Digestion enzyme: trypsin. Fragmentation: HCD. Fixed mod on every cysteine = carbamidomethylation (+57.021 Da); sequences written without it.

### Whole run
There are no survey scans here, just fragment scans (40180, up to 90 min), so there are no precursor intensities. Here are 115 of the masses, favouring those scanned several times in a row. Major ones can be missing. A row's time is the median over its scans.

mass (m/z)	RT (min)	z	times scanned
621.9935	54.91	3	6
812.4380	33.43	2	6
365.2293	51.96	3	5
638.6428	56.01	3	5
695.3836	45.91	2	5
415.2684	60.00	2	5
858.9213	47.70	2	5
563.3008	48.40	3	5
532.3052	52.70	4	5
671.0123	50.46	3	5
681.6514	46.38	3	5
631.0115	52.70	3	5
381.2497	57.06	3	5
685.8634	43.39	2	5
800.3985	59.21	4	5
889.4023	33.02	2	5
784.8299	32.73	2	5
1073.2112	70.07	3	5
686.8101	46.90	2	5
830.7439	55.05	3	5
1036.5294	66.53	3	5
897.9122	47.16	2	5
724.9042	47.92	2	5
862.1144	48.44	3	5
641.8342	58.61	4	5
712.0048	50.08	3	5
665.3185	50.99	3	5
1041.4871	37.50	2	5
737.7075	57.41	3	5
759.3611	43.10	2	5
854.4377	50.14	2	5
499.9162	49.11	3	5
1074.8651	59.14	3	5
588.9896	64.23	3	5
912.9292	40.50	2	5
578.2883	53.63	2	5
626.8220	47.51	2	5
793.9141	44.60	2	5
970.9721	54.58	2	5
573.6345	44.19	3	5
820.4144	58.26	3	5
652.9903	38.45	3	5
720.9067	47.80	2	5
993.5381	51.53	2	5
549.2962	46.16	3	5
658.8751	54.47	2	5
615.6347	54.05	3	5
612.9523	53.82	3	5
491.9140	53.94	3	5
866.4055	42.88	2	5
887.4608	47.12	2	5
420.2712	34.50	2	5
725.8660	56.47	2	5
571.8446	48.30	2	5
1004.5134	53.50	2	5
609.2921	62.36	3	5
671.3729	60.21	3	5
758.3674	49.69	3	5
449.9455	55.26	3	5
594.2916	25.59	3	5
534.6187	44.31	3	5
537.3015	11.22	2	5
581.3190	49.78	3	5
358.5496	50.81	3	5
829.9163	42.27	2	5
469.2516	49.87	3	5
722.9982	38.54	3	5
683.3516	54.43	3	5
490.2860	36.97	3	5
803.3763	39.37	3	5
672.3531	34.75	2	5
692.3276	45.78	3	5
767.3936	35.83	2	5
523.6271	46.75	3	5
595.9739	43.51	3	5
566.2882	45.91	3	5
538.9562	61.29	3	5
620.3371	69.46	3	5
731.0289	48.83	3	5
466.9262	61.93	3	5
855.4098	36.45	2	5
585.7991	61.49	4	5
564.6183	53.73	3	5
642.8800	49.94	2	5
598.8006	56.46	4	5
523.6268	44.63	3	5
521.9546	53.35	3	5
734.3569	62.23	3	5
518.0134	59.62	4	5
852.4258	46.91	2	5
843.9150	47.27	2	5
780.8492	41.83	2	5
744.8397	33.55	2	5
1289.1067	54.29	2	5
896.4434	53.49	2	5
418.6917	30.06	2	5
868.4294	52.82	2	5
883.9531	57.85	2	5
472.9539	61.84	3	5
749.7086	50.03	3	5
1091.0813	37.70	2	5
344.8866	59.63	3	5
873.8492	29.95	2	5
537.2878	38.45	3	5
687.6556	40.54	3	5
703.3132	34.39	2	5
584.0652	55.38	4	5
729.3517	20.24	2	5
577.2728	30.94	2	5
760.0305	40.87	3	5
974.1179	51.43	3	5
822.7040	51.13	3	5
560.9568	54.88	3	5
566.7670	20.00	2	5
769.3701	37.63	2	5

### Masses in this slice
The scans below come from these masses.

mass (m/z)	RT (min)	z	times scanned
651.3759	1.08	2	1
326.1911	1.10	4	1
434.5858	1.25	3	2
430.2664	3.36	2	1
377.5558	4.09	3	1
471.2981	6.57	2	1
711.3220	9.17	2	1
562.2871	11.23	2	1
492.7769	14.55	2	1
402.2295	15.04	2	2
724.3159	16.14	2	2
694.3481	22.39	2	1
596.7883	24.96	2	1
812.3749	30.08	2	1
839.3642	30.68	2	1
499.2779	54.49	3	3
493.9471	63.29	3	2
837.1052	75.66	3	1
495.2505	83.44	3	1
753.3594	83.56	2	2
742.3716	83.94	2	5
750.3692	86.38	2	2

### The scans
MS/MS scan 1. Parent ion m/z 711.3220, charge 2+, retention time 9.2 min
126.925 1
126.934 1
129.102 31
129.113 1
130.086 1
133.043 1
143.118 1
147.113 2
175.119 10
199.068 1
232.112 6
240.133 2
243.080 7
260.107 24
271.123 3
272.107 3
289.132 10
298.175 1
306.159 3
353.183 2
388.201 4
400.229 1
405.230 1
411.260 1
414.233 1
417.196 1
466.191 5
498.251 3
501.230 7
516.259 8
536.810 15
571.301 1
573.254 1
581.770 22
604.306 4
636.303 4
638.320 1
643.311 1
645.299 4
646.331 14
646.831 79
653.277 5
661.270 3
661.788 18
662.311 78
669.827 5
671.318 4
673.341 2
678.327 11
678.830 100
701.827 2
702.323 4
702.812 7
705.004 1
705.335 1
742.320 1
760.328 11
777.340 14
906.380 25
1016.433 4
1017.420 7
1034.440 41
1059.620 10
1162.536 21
Marked peaks: no ion series assigned
Top candidate: no reliable match

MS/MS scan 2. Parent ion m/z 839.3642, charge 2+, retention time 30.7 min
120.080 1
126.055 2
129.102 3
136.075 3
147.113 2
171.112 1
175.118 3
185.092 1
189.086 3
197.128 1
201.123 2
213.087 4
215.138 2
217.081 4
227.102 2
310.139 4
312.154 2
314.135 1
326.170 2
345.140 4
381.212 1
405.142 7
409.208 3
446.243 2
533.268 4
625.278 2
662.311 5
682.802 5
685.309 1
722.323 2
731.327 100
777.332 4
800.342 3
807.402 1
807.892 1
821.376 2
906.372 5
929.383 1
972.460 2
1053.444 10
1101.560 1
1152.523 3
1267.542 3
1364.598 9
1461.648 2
Marked peaks: 175.12: y1 +R | 446.24: y4 +PSS | 533.27: y5 +S | 662.31: y6 +E | 777.33: y7 +D | 906.37: y8 +E | 1053.44: y9 +F | 1152.52: y10 +V | 1267.54: y11 +D | 1364.60: y12 +P | 682.80: y12^2 | 1461.65: y13 +P | 731.33: y13^2 | 217.08: b2 +SE | 314.14: b3 +P | 625.28: b6 +PDV | 722.32: y13-H2O^2 | 189.09: a2 | 185.09: internal SP | 213.09: internal PD | 227.10: internal EP | 310.14: internal PPD | 312.15: internal PDV | 409.21: internal PPDV | 120.08: immonium F
Top candidate: SEPPDVFEDESPSSR (0.99)

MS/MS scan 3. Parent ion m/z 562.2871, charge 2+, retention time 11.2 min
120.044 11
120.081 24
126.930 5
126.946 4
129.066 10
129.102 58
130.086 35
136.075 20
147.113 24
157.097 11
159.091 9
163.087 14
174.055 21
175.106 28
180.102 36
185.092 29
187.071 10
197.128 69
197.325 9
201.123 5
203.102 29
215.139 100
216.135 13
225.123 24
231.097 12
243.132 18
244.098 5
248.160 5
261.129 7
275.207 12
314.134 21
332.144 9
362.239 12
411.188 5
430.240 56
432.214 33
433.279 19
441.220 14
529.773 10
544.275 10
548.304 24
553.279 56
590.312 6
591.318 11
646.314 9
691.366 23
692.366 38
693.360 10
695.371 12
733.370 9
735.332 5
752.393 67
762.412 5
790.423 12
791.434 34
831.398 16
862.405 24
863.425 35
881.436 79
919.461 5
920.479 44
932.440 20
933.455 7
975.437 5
Marked peaks: 147.11: y1 +K | 275.21: y2 +K | 362.24: y3 +S | 433.28: y4 +A | 548.30: y5 +D | 695.37: y6 +F | 752.39: y7 +G | 881.44: y8 +E | 441.22: y8^2 | 243.13: b2 +EI | 129.10: y1-H2O | 130.09: y1-NH3 | 863.43: y8-H2O | 432.21: y8-H2O^2 | 225.12: b2-H2O | 411.19: b4-H2O | 215.14: a2 | 553.28: precursor-H2O^2 | 187.07: internal EG | 216.14: internal SK | 120.08: immonium F
Top candidate: EIEGFDASKK (0.99)

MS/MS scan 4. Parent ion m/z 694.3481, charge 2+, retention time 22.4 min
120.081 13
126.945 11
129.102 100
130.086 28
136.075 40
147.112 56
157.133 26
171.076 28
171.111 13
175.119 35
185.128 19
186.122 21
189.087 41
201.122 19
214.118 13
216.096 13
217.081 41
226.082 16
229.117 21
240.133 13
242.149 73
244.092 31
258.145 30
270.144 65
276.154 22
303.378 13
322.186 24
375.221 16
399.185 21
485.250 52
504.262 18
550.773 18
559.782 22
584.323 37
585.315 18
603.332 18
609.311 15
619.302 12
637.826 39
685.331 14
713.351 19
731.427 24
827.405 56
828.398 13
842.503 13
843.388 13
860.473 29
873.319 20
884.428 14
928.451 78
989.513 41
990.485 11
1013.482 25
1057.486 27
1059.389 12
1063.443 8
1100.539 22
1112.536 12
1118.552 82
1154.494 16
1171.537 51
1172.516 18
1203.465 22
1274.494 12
Marked peaks: 147.11: y1 +K | 276.15: y2 +E | 375.22: y3 +V | 504.26: y4 +E | 603.33: y5 +V | 731.43: y6 +K | 860.47: y7 +E | 989.51: y8 +E | 1118.55: y9 +E | 559.78: y9^2 | 609.31: y10^2 +V | 637.83: y11^2 +G | 171.08: b2 +[Acetyl]-AG | 270.14: b3 +V | 399.19: b4 +E | 884.43: b8 | 1013.48: b9 +E | 1112.54: b10 +V | 129.10: y1-H2O | 130.09: y1-NH3 | 258.15: y2-H2O | 585.32: y5-H2O | 1100.54: y9-H2O | 550.77: y9-H2O^2 | 242.15: a3 | 201.12: internal VE-CO | 229.12: internal VE
Top candidate: [Acetyl]-AGVEEEKVEVEK (0.99)

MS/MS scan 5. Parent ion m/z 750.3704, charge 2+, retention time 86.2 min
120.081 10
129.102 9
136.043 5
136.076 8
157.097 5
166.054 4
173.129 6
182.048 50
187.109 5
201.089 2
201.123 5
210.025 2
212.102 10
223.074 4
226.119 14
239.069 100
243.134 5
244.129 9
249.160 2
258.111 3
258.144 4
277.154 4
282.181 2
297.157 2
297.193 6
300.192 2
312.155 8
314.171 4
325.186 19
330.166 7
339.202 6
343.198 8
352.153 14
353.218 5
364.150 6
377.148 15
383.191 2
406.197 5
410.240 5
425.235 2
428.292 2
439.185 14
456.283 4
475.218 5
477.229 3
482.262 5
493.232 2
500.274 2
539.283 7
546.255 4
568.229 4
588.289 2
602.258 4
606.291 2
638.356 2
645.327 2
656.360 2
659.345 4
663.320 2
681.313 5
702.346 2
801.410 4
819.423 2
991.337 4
Marked peaks: 182.05: y1 +M[Dioxidation] | 239.07: y2 +G | 352.15: y3 +L | 439.19: y4 +S | 568.23: y5 +E | 681.31: y6 +L | 157.10: b2 +GV | 244.13: b3 +S | 343.20: b4 +V | 456.28: b5 +I | 656.36: b7 +AE | 819.42: b8 +Y | 226.12: b3-H2O | 325.19: b4-H2O | 638.36: b7-H2O | 801.41: b8-H2O | 129.10: a2 | 173.13: internal SL-CO | 187.11: internal VS | 201.09: internal AE | 201.12: internal SL | 243.13: internal LE | 249.16: internal YL-CO | 258.14: internal SLG | 277.15: internal YL | 282.18: internal SVI-H2O | 300.19: internal SVI | 312.16: internal LES-H2O | 314.17: internal IAE | 330.17: internal LES | 364.15: internal AEY | 406.20: internal EYL | 493.23: internal YLES | 136.08: immonium Y
Top candidate: GVSVIAEYLESLGM[Dioxidation] (0.90)

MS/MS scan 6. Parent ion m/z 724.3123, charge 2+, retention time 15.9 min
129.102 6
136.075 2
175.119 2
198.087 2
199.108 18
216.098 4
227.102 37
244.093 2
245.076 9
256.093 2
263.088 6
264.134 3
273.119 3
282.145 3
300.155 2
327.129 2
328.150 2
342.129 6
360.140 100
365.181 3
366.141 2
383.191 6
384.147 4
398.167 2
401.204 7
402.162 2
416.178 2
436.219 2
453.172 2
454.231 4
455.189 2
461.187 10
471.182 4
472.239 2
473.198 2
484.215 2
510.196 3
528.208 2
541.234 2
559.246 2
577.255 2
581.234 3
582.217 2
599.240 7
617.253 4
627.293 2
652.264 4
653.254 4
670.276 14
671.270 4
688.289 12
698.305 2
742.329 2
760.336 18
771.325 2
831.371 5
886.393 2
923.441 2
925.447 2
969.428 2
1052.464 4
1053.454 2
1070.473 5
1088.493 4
Marked peaks: 263.09: y2 +ED | 360.14: y3 +P | 461.19: y4 +T | 760.34: y7 +PTT | 831.37: y8 +A | 402.16: b4 | 617.25: b7 +SGA | 688.29: b8 +A | 886.39: b10 +PT | 1088.49: b12 +TT | 245.08: y2-H2O | 342.13: y3-H2O | 742.33: y7-H2O | 256.09: b3-H2O | 471.18: b5-H2O | 528.21: b6-H2O | 599.24: b7-H2O | 670.28: b8-H2O | 969.43: b11-H2O | 1070.47: b12-H2O | 198.09: internal SQ-H2O | 199.11: internal PT | 216.10: internal SQ | 227.10: internal PE | 273.12: internal GSQ | 282.15: internal PTT-H2O | 300.16: internal PTT | 328.15: internal TPE | 401.20: internal PTTT
Top candidate: EGSQSGAAPTTTPED (0.99)

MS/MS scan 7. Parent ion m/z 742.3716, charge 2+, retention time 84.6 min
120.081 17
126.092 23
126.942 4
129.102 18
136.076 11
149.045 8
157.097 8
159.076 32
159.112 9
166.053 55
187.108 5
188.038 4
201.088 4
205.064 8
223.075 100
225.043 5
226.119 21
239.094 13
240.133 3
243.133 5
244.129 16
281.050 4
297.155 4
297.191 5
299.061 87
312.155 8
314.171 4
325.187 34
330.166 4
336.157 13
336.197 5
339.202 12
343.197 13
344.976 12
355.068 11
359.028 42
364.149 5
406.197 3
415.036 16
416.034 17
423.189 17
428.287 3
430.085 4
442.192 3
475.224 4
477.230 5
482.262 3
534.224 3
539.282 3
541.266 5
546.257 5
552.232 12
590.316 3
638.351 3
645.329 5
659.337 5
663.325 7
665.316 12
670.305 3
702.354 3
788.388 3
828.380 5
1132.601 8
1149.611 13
Against scan 5, the neutral mass is about 16.00 Da lighter. Recurring here: scan 5's b2, b3 and b4. Shifted by that mass: scan 5's y1 to 166.05, y2 to 223.08, y3 to 336.16, y4 to 423.19, y5 to 552.23.
Marked peaks: 166.05: y1 +M[Oxidation] | 223.08: y2 +G | 336.16: y3 +L | 423.19: y4 +S | 552.23: y5 +E | 665.32: y6 +L | 828.38: y7 +Y | 157.10: b2 +GV | 244.13: b3 +S | 343.20: b4 +V | 159.08: y2-CH4SO | 205.06: y2-H2O | 534.22: y5-H2O | 226.12: b3-H2O | 325.19: b4-H2O | 638.35: b7-H2O | 129.10: a2 | 159.11: internal VS-CO | 187.11: internal VS | 201.09: internal AE | 243.13: internal LE | 312.16: internal LES-H2O | 314.17: internal IAE | 330.17: internal LES | 364.15: internal AEY | 406.20: internal EYL | 477.23: internal IAEY | 136.08: immonium Y
Top candidate: GVSVIAEYLESLGM[Oxidation] (0.99)

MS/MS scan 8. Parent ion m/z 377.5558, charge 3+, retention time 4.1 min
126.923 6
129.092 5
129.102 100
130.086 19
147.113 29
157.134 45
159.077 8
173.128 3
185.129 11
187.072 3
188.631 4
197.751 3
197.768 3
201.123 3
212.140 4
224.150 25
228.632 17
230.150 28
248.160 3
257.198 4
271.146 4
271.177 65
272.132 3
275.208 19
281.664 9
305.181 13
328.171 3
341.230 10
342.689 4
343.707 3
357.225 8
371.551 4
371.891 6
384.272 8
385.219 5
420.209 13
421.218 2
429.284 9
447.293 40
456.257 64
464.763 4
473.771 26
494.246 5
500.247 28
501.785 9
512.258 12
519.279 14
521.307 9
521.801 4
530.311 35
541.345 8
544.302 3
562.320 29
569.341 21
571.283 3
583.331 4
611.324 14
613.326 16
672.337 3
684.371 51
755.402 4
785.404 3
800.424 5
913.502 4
Marked peaks: 147.11: y1 +K | 275.21: y2 +K | 188.63: y3^2 +T | 447.29: y4 +A | 224.15: y4^2 | 562.32: y5 +D | 281.66: y5^2 | 569.34: b5 | 684.37: b6 +D | 342.69: b6^2 | 755.40: b7 +A | 129.10: y1-H2O | 130.09: y1-NH3 | 257.20: y2-H2O | 429.28: y4-H2O | 201.12: a2 | 541.35: a5 | 371.55: precursor-H2O^3 | 341.23: internal LRA | 456.26: internal LRAD
Top candidate: VELRADATKK (0.65); or VERLADATKK (0.35)
Apparently also in the isolation window: NRGPSVVDGTK [z=3] - 248.16: y2 | 305.18: y3 | 328.17: b3 | 420.21: y4 | 512.26: b5 | 519.28: y5 | 611.32: b6

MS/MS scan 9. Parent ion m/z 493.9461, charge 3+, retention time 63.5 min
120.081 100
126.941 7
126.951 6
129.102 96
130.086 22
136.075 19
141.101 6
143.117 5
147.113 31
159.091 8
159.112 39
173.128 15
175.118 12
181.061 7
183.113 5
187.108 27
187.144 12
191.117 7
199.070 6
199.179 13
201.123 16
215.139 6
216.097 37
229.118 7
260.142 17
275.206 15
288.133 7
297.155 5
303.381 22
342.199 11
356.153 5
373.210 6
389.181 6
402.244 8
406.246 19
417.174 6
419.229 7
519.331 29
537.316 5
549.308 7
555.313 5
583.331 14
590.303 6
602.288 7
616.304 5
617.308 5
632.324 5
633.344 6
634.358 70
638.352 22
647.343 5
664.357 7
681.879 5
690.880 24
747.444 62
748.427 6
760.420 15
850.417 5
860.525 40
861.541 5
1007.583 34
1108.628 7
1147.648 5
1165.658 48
Marked peaks: 147.11: y1 +K | 275.21: y2 +K | 406.25: y3 +M | 519.33: y4 +I | 634.36: y5 +D | 747.44: y6 +I | 860.53: y7 +L | 1007.58: y8 +F | 1108.63: y9 +T | 1165.66: y10 +G | 583.33: y10^2 | 690.88: y12^2 +SQ | 187.11: b2 +VS | 129.10: y1-H2O | 130.09: y1-NH3 | 1147.65: y10-H2O | 638.35: y11-H2O^2 | 681.88: y12-H2O^2 | 297.16: b3-H2O | 602.29: b6-H2O | 159.11: a2 | 201.12: internal ID-CO | 216.10: internal SQ | 229.12: internal ID | 260.14: internal MK | 342.20: internal LID | 419.23: internal GTFL | 120.08: immonium F
Top candidate: VSQGTFLIDIMKK (0.99)

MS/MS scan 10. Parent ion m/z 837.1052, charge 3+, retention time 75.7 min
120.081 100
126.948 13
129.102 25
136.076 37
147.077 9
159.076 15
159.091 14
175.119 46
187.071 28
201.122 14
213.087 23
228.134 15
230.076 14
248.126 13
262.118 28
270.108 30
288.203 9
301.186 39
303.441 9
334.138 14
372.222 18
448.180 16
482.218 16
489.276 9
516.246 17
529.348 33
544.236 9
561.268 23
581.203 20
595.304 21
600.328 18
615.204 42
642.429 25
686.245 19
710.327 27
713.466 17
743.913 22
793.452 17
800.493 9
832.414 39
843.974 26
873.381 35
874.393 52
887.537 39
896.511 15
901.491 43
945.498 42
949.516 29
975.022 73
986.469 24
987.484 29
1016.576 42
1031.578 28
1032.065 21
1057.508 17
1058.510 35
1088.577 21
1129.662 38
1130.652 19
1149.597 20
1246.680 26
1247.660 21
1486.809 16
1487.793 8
Marked peaks: 175.12: y1 +R | 288.20: y2 +L | 529.35: y5 +GLA | 642.43: y6 +I | 713.47: y7 +A | 800.49: y8 +S | 887.54: y9 +S | 1016.58: y10 +E | 1129.66: y11 +I | 1486.81: y15 | 743.91: y15^2 | 793.45: y16^2 +V | 843.97: y17^2 +T | 901.49: y18^2 +D | 975.02: y19^2 +F | 1031.58: y20^2 +L | 1088.58: y21^2 +N | 187.07: b2 +DA | 334.14: b3 +F | 448.18: b4 +N | 561.27: b5 +L | 544.24: b5-NH3 | 159.08: a2 | 201.12: internal TV | 228.13: internal NL | 230.08: internal GDG | 262.12: internal FN | 120.08: immonium F
Top candidate: DAFNLFDTVGDGKIESSAIGLALR (0.99)

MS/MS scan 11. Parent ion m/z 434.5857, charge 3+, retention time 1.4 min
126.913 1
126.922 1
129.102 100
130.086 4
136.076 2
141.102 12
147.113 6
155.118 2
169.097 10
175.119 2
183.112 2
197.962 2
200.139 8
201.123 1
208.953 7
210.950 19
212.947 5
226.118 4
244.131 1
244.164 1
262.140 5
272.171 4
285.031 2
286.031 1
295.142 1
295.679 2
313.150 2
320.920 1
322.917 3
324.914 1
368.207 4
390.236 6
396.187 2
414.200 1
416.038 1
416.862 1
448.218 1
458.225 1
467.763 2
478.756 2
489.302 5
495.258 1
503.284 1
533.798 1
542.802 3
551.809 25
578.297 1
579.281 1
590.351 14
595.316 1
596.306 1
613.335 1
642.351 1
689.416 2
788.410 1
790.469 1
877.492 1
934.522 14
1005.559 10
Marked peaks: 147.11: y1 +K | 262.14: y2 +D | 390.24: y3 +K | 489.30: y4 +V | 590.35: y5 +T | 295.68: y5^2 | 689.42: y6 +V | 790.47: y7 +T | 877.49: y8 +S | 934.52: y9 +G | 467.76: y9^2 | 1005.56: y10 +A | 503.28: y10^2 | 551.81: y11^2 +P | 368.21: y11^3 | 200.14: b2 +AK | 613.34: b7 | 129.10: y1-H2O | 130.09: y1-NH3 | 244.13: y2-H2O | 542.80: y11-H2O^2 | 183.11: b2-NH3 | 495.26: b6-NH3 | 595.32: b7-H2O | 596.31: b7-NH3 | 226.12: internal PAG | 313.15: internal PAGS | 414.20: internal PAGST
Top candidate: AKPAGSTVTVKDK (0.99)

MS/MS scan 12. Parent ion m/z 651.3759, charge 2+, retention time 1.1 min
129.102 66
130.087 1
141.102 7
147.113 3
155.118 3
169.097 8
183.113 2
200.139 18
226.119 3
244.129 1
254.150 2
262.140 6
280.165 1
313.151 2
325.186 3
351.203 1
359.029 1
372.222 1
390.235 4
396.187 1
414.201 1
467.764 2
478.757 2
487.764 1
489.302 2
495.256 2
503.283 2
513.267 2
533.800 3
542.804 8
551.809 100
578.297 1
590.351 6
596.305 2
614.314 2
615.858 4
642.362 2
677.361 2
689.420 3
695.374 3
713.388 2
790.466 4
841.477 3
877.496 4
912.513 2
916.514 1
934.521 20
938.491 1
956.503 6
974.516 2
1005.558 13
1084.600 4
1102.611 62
Same neutral mass as scan 11, in a different charge state and at about the same time. Shared peaks include that scan's y6, y7, y8, y9, y9^2, y10, y10^2 and y11^2.
Marked peaks: 147.11: y1 +K | 262.14: y2 +D | 390.24: y3 +K | 489.30: y4 +V | 590.35: y5 +T | 689.42: y6 +V | 790.47: y7 +T | 877.50: y8 +S | 934.52: y9 +G | 467.76: y9^2 | 1005.56: y10 +A | 503.28: y10^2 | 1102.61: y11 +P | 551.81: y11^2 | 615.86: y12^2 +K | 200.14: b2 +AK | 912.51: b10 | 129.10: y1-H2O | 130.09: y1-NH3 | 244.13: y2-H2O | 372.22: y3-H2O | 916.51: y9-H2O | 1084.60: y11-H2O | 542.80: y11-H2O^2 | 183.11: b2-NH3 | 280.17: b3-NH3 | 351.20: b4-NH3 | 495.26: b6-NH3 | 596.31: b7-NH3 | 695.37: b8-NH3 | 141.10: internal PA-CO | 169.10: internal PA | 226.12: internal PAG | 313.15: internal PAGS | 414.20: internal PAGST | 513.27: internal PAGSTV
Top candidate: AKPAGSTVTVKDK (0.99)

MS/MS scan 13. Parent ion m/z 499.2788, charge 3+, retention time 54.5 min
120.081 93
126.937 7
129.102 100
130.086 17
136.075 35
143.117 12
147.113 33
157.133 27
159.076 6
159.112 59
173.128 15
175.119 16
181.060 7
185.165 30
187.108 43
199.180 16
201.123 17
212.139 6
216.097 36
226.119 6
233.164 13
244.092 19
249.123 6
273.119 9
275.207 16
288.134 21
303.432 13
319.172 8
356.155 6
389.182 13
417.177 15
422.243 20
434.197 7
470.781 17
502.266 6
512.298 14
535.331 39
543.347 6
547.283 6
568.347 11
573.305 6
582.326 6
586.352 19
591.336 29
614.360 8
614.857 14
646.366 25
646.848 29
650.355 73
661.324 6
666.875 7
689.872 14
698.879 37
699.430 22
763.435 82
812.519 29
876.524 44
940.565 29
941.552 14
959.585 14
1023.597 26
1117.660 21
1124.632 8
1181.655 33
Compared with scan 9, the neutral mass is about 16.00 Da heavier. Recurring here: that scan's b2, y1 and y2. Shifted by that mass: scan 9's y3 to 422.24, y4 to 535.33, y5 to 650.36, y6 to 763.44, y7 to 876.52.
Marked peaks: 147.11: y1 +K | 275.21: y2 +K | 422.24: y3 +M[Oxidation] | 535.33: y4 +I | 650.36: y5 +D | 763.44: y6 +I | 876.52: y7 +L | 1023.60: y8 +F | 512.30: y8^2 | 1124.63: y9 +T | 1181.66: y10 +G | 591.34: y10^2 | 698.88: y12^2 +SQ | 187.11: b2 +VS | 129.10: y1-H2O | 130.09: y1-NH3 | 812.52: y7-CH4SO | 1117.66: y10-CH4SO | 582.33: y10-H2O^2 | 646.37: y11-H2O^2 | 646.85: y11-NH3^2 | 689.87: y12-H2O^2 | 159.11: a2 | 159.08: internal GT | 216.10: internal SQ | 249.12: internal TF | 273.12: internal SQG | 120.08: immonium F
Top candidate: VSQGTFLIDIM[Oxidation]KK (0.99)

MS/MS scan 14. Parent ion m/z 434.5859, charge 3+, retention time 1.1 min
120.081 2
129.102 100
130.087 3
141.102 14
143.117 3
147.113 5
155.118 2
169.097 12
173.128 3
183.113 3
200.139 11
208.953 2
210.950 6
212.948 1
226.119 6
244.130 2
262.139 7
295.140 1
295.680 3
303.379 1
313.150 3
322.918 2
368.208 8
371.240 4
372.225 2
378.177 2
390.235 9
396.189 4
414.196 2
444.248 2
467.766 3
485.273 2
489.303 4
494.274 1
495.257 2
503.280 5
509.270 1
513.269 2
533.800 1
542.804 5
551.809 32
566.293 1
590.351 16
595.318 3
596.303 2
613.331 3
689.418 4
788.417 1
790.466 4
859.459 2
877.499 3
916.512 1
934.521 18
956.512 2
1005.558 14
The same precursor as scan 11 and at about the same time. The peaks in common include scan 11's y7, y8, y9, y9^2, y10, y10^2, y11^2 and y11^3.
Marked peaks: 147.11: y1 +K | 262.14: y2 +D | 390.24: y3 +K | 489.30: y4 +V | 590.35: y5 +T | 295.68: y5^2 | 689.42: y6 +V | 790.47: y7 +T | 877.50: y8 +S | 934.52: y9 +G | 467.77: y9^2 | 1005.56: y10 +A | 503.28: y10^2 | 551.81: y11^2 +P | 368.21: y11^3 | 200.14: b2 +AK | 613.33: b7 | 129.10: y1-H2O | 130.09: y1-NH3 | 244.13: y2-H2O | 372.23: y3-H2O | 916.51: y9-H2O | 542.80: y11-H2O^2 | 183.11: b2-NH3 | 494.27: b6-H2O | 495.26: b6-NH3 | 595.32: b7-H2O | 596.30: b7-NH3 | 141.10: internal PA-CO | 169.10: internal PA | 226.12: internal PAG | 313.15: internal PAGS | 414.20: internal PAGST | 444.25: internal TVKD | 513.27: internal PAGSTV
Top candidate: AKPAGSTVTVKDK (0.99)

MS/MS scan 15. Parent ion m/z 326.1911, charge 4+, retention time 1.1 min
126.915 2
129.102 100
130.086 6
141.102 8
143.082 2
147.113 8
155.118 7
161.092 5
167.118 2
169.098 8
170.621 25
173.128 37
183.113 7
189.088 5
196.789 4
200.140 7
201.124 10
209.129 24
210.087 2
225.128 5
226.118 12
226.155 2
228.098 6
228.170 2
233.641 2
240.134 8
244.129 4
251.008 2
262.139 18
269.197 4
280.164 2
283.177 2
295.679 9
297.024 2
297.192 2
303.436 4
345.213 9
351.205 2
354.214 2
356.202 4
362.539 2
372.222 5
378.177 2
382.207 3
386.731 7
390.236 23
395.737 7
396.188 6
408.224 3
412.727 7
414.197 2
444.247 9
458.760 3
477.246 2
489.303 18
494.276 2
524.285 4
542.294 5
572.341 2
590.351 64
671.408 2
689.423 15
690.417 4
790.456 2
The same neutral mass as scan 11, at another charge and at about the same time. Recurring here: that scan's b2, y1, y2, y3, y4, y5, y5^2 and y6.
Marked peaks: 147.11: y1 +K | 262.14: y2 +D | 390.24: y3 +K | 489.30: y4 +V | 590.35: y5 +T | 295.68: y5^2 | 689.42: y6 +V | 345.21: y6^2 | 395.74: y7^2 +T | 200.14: b2 +AK | 297.19: b3 +P | 129.10: y1-H2O | 130.09: y1-NH3 | 244.13: y2-H2O | 372.22: y3-H2O | 572.34: y5-H2O | 671.41: y6-H2O | 386.73: y7-H2O^2 | 458.76: y9-H2O^2 | 183.11: b2-NH3 | 280.16: b3-NH3 | 351.21: b4-NH3 | 408.22: b5-NH3 | 494.28: b6-H2O | 269.20: a3 | 141.10: internal PA-CO | 161.09: internal ST-CO | 169.10: internal PA | 173.13: internal TV-CO | 189.09: internal ST | 201.12: internal TV | 226.12: internal PAG | 226.16: internal KP | 228.17: internal VK | 354.21: internal KPAG | 414.20: internal PAGST | 444.25: internal TVKD
Top candidate: AKPAGSTVTVKDK (0.99)

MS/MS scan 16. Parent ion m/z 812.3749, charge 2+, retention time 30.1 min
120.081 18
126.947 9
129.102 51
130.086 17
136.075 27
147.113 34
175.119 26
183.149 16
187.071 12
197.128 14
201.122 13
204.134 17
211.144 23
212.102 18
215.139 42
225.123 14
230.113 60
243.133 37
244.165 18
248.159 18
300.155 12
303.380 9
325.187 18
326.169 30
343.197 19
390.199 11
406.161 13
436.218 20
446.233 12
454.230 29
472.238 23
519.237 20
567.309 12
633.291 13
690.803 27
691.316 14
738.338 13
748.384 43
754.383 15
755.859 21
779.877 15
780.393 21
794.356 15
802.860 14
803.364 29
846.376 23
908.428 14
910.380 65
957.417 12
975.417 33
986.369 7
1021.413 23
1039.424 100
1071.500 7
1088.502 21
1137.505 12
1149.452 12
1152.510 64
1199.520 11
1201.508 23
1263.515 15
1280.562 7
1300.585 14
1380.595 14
Marked peaks: 147.11: y1 +K | 248.16: y2 +T | 738.34: y6 | 910.38: y8 +GD | 1039.42: y9 +E | 1152.51: y10 +I | 1280.56: y11 +Q | 691.32: y12^2 +T | 243.13: b2 +EL | 472.24: b4 +TQ | 1263.52: b11 | 129.10: y1-H2O | 130.09: y1-NH3 | 1021.41: y9-H2O | 1088.50: y10-CH4SO | 225.12: b2-H2O | 326.17: b3-H2O | 454.23: b4-H2O | 567.31: b5-H2O | 215.14: a2 | 803.36: precursor-H2O^2 | 187.07: internal EG | 212.10: internal TQ-H2O | 230.11: internal TQ | 300.16: internal IEG | 325.19: internal LTQ-H2O | 343.20: internal LTQ
Top candidate: ELTQIEGDM[Oxidation]DDITK (0.99)

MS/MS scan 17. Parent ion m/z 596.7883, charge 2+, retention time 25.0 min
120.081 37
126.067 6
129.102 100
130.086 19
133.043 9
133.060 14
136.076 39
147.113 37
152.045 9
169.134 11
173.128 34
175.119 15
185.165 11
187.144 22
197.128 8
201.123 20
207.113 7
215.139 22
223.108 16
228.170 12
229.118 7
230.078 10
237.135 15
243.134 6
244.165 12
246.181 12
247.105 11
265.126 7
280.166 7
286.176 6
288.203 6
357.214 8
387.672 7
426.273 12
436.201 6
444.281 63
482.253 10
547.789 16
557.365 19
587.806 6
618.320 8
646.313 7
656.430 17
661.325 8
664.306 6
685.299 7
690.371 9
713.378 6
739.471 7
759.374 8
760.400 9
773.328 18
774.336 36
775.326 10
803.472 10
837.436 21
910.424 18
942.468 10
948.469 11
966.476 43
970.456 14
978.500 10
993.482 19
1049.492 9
Marked peaks: 147.11: y1 +K | 246.18: y2 +V | 444.28: y4 +PT | 557.37: y5 +L | 656.43: y6 +V | 803.47: y7 +M[Oxidation] | 482.25: y8^2 +C | 230.08: b3 +GGD | 129.10: y1-H2O | 130.09: y1-NH3 | 228.17: y2-H2O | 426.27: y4-H2O | 739.47: y7-CH4SO | 685.30: b7-CH4SO | 133.04: immonium C(cam)
Top candidate: GGDCM[Oxidation]VLPTVK (0.99)

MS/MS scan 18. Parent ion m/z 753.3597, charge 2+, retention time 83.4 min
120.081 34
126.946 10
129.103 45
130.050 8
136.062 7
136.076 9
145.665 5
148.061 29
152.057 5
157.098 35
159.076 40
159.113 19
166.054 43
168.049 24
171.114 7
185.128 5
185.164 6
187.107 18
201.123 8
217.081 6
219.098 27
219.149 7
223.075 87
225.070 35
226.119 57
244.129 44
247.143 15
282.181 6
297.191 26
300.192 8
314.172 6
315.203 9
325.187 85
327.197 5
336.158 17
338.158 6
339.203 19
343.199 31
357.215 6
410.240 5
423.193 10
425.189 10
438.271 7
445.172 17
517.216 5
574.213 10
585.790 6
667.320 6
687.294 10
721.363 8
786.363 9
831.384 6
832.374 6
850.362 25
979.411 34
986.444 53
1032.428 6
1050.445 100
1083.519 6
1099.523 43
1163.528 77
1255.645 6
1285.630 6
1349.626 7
Relative to scan 7, the neutral mass is about 21.98 Da heavier. Recurring here: that scan's b2, b3, b4, y1, y2, y3 and y4. Moved by the same mass: scan 7's y5 to 574.21, y6 to 687.29, y7 to 850.36.
Marked peaks: 166.05: y1 +M[Oxidation] | 223.08: y2 +G | 336.16: y3 +L | 423.19: y4 +S | 574.21: y5 +E[Cation:Na] | 687.29: y6 +L | 850.36: y7 +Y | 979.41: y8 +E | 1050.45: y9 +A | 1163.53: y10 +I | 1349.63: y12 +SV | 157.10: b2 +GV | 244.13: b3 +S | 343.20: b4 +V | 1083.52: b10 | 159.08: y2-CH4SO | 786.36: y7-CH4SO | 986.44: y9-CH4SO | 1032.43: y9-H2O | 1099.52: y10-CH4SO | 1285.63: y12-CH4SO | 226.12: b3-H2O | 325.19: b4-H2O | 438.27: b5-H2O | 129.10: a2 | 315.20: a4 | 721.36: precursor-CH4SO^2 | 159.11: internal VS-CO | 171.11: internal LG | 185.13: internal IA | 187.11: internal VS | 201.12: internal SL | 282.18: internal SVI-H2O | 300.19: internal SVI | 314.17: internal IAE | 136.08: immonium Y
Top candidate: GVSVIAEYLESLGM[Oxidation] with a sodium ion in place of a proton (+21.982 Da) (unlocalised) (0.90)

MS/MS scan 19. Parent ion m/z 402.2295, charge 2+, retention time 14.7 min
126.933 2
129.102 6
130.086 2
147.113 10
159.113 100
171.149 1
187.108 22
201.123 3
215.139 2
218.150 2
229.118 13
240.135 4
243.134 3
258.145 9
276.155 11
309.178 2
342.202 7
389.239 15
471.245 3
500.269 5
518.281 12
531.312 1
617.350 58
Marked peaks: 147.11: y1 +K | 276.16: y2 +E | 389.24: y3 +I | 518.28: y4 +E | 617.35: y5 +V | 309.18: y5^2 | 187.11: b2 +SV | 129.10: y1-H2O | 130.09: y1-NH3 | 258.15: y2-H2O | 500.27: y4-H2O | 159.11: a2 | 201.12: internal VE-CO | 215.14: internal EI-CO | 229.12: internal VE | 243.13: internal EI | 342.20: internal VEI | 471.25: internal VEIE
Top candidate: SVVEIEK (0.90)

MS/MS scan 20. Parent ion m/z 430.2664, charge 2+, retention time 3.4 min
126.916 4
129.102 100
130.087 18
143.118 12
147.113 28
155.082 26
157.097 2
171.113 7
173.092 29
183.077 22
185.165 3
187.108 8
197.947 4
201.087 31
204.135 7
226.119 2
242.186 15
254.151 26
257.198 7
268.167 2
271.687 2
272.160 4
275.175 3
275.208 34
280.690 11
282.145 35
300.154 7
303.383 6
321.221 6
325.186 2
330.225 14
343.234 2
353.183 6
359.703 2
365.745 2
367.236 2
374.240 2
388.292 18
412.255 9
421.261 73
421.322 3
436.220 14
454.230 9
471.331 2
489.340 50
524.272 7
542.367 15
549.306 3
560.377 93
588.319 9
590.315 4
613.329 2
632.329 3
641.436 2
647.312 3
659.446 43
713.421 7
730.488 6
Marked peaks: 147.11: y1 +K | 275.21: y2 +K | 388.29: y3 +I | 489.34: y4 +T | 560.38: y5 +A | 280.69: y5^2 | 659.45: y6 +V | 330.23: y6^2 | 730.49: y7 +A | 365.75: y7^2 | 201.09: b2 +EA | 300.15: b3 +V | 713.42: b7 | 129.10: y1-H2O | 130.09: y1-NH3 | 257.20: y2-H2O | 471.33: y4-H2O | 542.37: y5-H2O | 271.69: y5-H2O^2 | 641.44: y6-H2O | 321.22: y6-H2O^2 | 183.08: b2-H2O | 282.15: b3-H2O | 353.18: b4-H2O | 454.23: b5-H2O | 173.09: a2 | 272.16: a3 | 421.26: precursor-H2O^2 | 143.12: internal AV-CO | 171.11: internal AV | 242.19: internal IK | 343.23: internal TIK
Top candidate: EAVATIKK (0.99)

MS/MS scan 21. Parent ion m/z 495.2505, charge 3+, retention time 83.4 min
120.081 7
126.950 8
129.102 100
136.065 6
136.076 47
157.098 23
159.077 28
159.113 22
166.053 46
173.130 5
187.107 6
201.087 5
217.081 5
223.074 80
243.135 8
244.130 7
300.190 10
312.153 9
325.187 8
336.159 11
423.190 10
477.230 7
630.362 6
Same neutral mass as scan 7, at another charge. Shared peaks include scan 7's b2, b3, y1, y2, y3 and y4.
Marked peaks: 166.05: y1 +M[Oxidation] | 223.07: y2 +G | 336.16: y3 +L | 423.19: y4 +S | 157.10: b2 +GV | 244.13: b3 +S | 159.08: y2-CH4SO | 325.19: b4-H2O | 129.10: a2 | 159.11: internal VS-CO | 187.11: internal VS | 201.09: internal AE | 217.08: internal ES | 243.14: internal LE | 300.19: internal SVI | 136.08: immonium Y
Top candidate: GVSVIAEYLESLGM[Oxidation] (0.90)

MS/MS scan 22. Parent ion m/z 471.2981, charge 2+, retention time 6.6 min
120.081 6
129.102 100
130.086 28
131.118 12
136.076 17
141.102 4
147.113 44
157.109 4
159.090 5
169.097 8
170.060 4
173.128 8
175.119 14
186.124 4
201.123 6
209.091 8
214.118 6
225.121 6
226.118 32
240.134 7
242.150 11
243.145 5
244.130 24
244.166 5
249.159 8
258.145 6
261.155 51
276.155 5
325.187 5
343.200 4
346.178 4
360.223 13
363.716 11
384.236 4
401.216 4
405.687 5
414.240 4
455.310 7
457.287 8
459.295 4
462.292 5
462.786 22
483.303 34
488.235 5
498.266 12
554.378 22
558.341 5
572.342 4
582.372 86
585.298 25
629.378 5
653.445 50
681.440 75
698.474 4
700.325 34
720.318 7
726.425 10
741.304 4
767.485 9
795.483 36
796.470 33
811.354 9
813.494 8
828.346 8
Marked peaks: 147.11: y1 +K | 261.16: y2 +N | 360.22: y3 +V | 459.30: y4 +V | 384.24: b4 | 483.30: b5 +V | 582.37: b6 +V | 681.44: b7 +V | 795.48: b8 +N | 129.10: y1-H2O | 130.09: y1-NH3 | 243.15: y2-H2O | 244.13: y2-NH3 | 343.20: y3-NH3 | 455.31: a5 | 554.38: a6 | 653.45: a7 | 767.49: a8 | 462.29: precursor-H2O^2 | 462.79: precursor-NH3^2 | 186.12: internal VN-CO | 214.12: internal VN
Top candidate: RAVGVVVNK (0.99)

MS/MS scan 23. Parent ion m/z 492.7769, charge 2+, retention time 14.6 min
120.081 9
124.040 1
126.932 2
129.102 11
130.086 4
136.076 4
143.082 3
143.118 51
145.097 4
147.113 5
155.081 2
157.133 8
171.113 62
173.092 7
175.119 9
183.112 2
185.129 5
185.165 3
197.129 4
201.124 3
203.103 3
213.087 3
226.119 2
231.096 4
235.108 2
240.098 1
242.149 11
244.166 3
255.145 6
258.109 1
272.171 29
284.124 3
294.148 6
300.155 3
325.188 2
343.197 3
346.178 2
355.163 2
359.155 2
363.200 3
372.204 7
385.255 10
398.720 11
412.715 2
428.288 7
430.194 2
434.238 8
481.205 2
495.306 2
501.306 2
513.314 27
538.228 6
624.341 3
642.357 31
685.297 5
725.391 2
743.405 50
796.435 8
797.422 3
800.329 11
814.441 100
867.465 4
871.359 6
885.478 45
Marked peaks: 175.12: y1 +R | 272.17: y2 +P | 385.26: y3 +I | 513.31: y4 +Q | 642.36: y5 +E | 743.41: y6 +T | 372.20: y6^2 | 814.44: y7 +A | 885.48: y8 +A | 171.11: b2 +VA | 242.15: b3 +A | 343.20: b4 +T | 255.15: y2-NH3 | 495.31: y4-H2O | 624.34: y5-H2O | 725.39: y6-H2O | 363.20: y6-H2O^2 | 796.44: y7-H2O | 797.42: y7-NH3 | 398.72: y7-H2O^2 | 867.47: y8-H2O | 434.24: y8-H2O^2 | 325.19: b4-H2O | 143.12: a2 | 143.08: internal AA | 145.10: internal AT-CO | 155.08: internal AT-H2O | 173.09: internal AT | 203.10: internal TE-CO | 213.09: internal TE-H2O | 231.10: internal TE | 240.10: internal EQ-H2O | 258.11: internal EQ | 359.16: internal TEQ | 430.19: internal ATEQ
Top candidate: VAATEQIPR (0.99)

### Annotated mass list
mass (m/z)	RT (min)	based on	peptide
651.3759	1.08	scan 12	AKPAGSTVTVKDK
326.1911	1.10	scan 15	AKPAGSTVTVKDK
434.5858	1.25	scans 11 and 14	AKPAGSTVTVKDK
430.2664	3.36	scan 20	EAVATIKK
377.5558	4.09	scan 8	VELRADATKK (uncertain)
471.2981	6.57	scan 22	RAVGVVVNK
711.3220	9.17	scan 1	unlabelled
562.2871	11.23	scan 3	EIEGFDASKK
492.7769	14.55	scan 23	VAATEQIPR
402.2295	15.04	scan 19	SVVEIEK
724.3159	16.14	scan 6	EGSQSGAAPTTTPED
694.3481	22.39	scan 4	[Acetyl]-AGVEEEKVEVEK
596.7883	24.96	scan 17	GGDCM[Oxidation]VLPTVK
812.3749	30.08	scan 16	ELTQIEGDM[Oxidation]DDITK
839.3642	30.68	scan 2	SEPPDVFEDESPSSR
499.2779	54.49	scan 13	VSQGTFLIDIM[Oxidation]KK
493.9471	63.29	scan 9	VSQGTFLIDIMKK
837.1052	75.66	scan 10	DAFNLFDTVGDGKIESSAIGLALR
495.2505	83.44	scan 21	GVSVIAEYLESLGM[Oxidation]
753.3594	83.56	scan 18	GVSVIAEYLESLGM[Oxidation] with a sodium ion in place of a proton (+21.982 Da) (unlocalised)
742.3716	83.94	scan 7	GVSVIAEYLESLGM[Oxidation]
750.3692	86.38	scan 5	GVSVIAEYLESLGM[Dioxidation]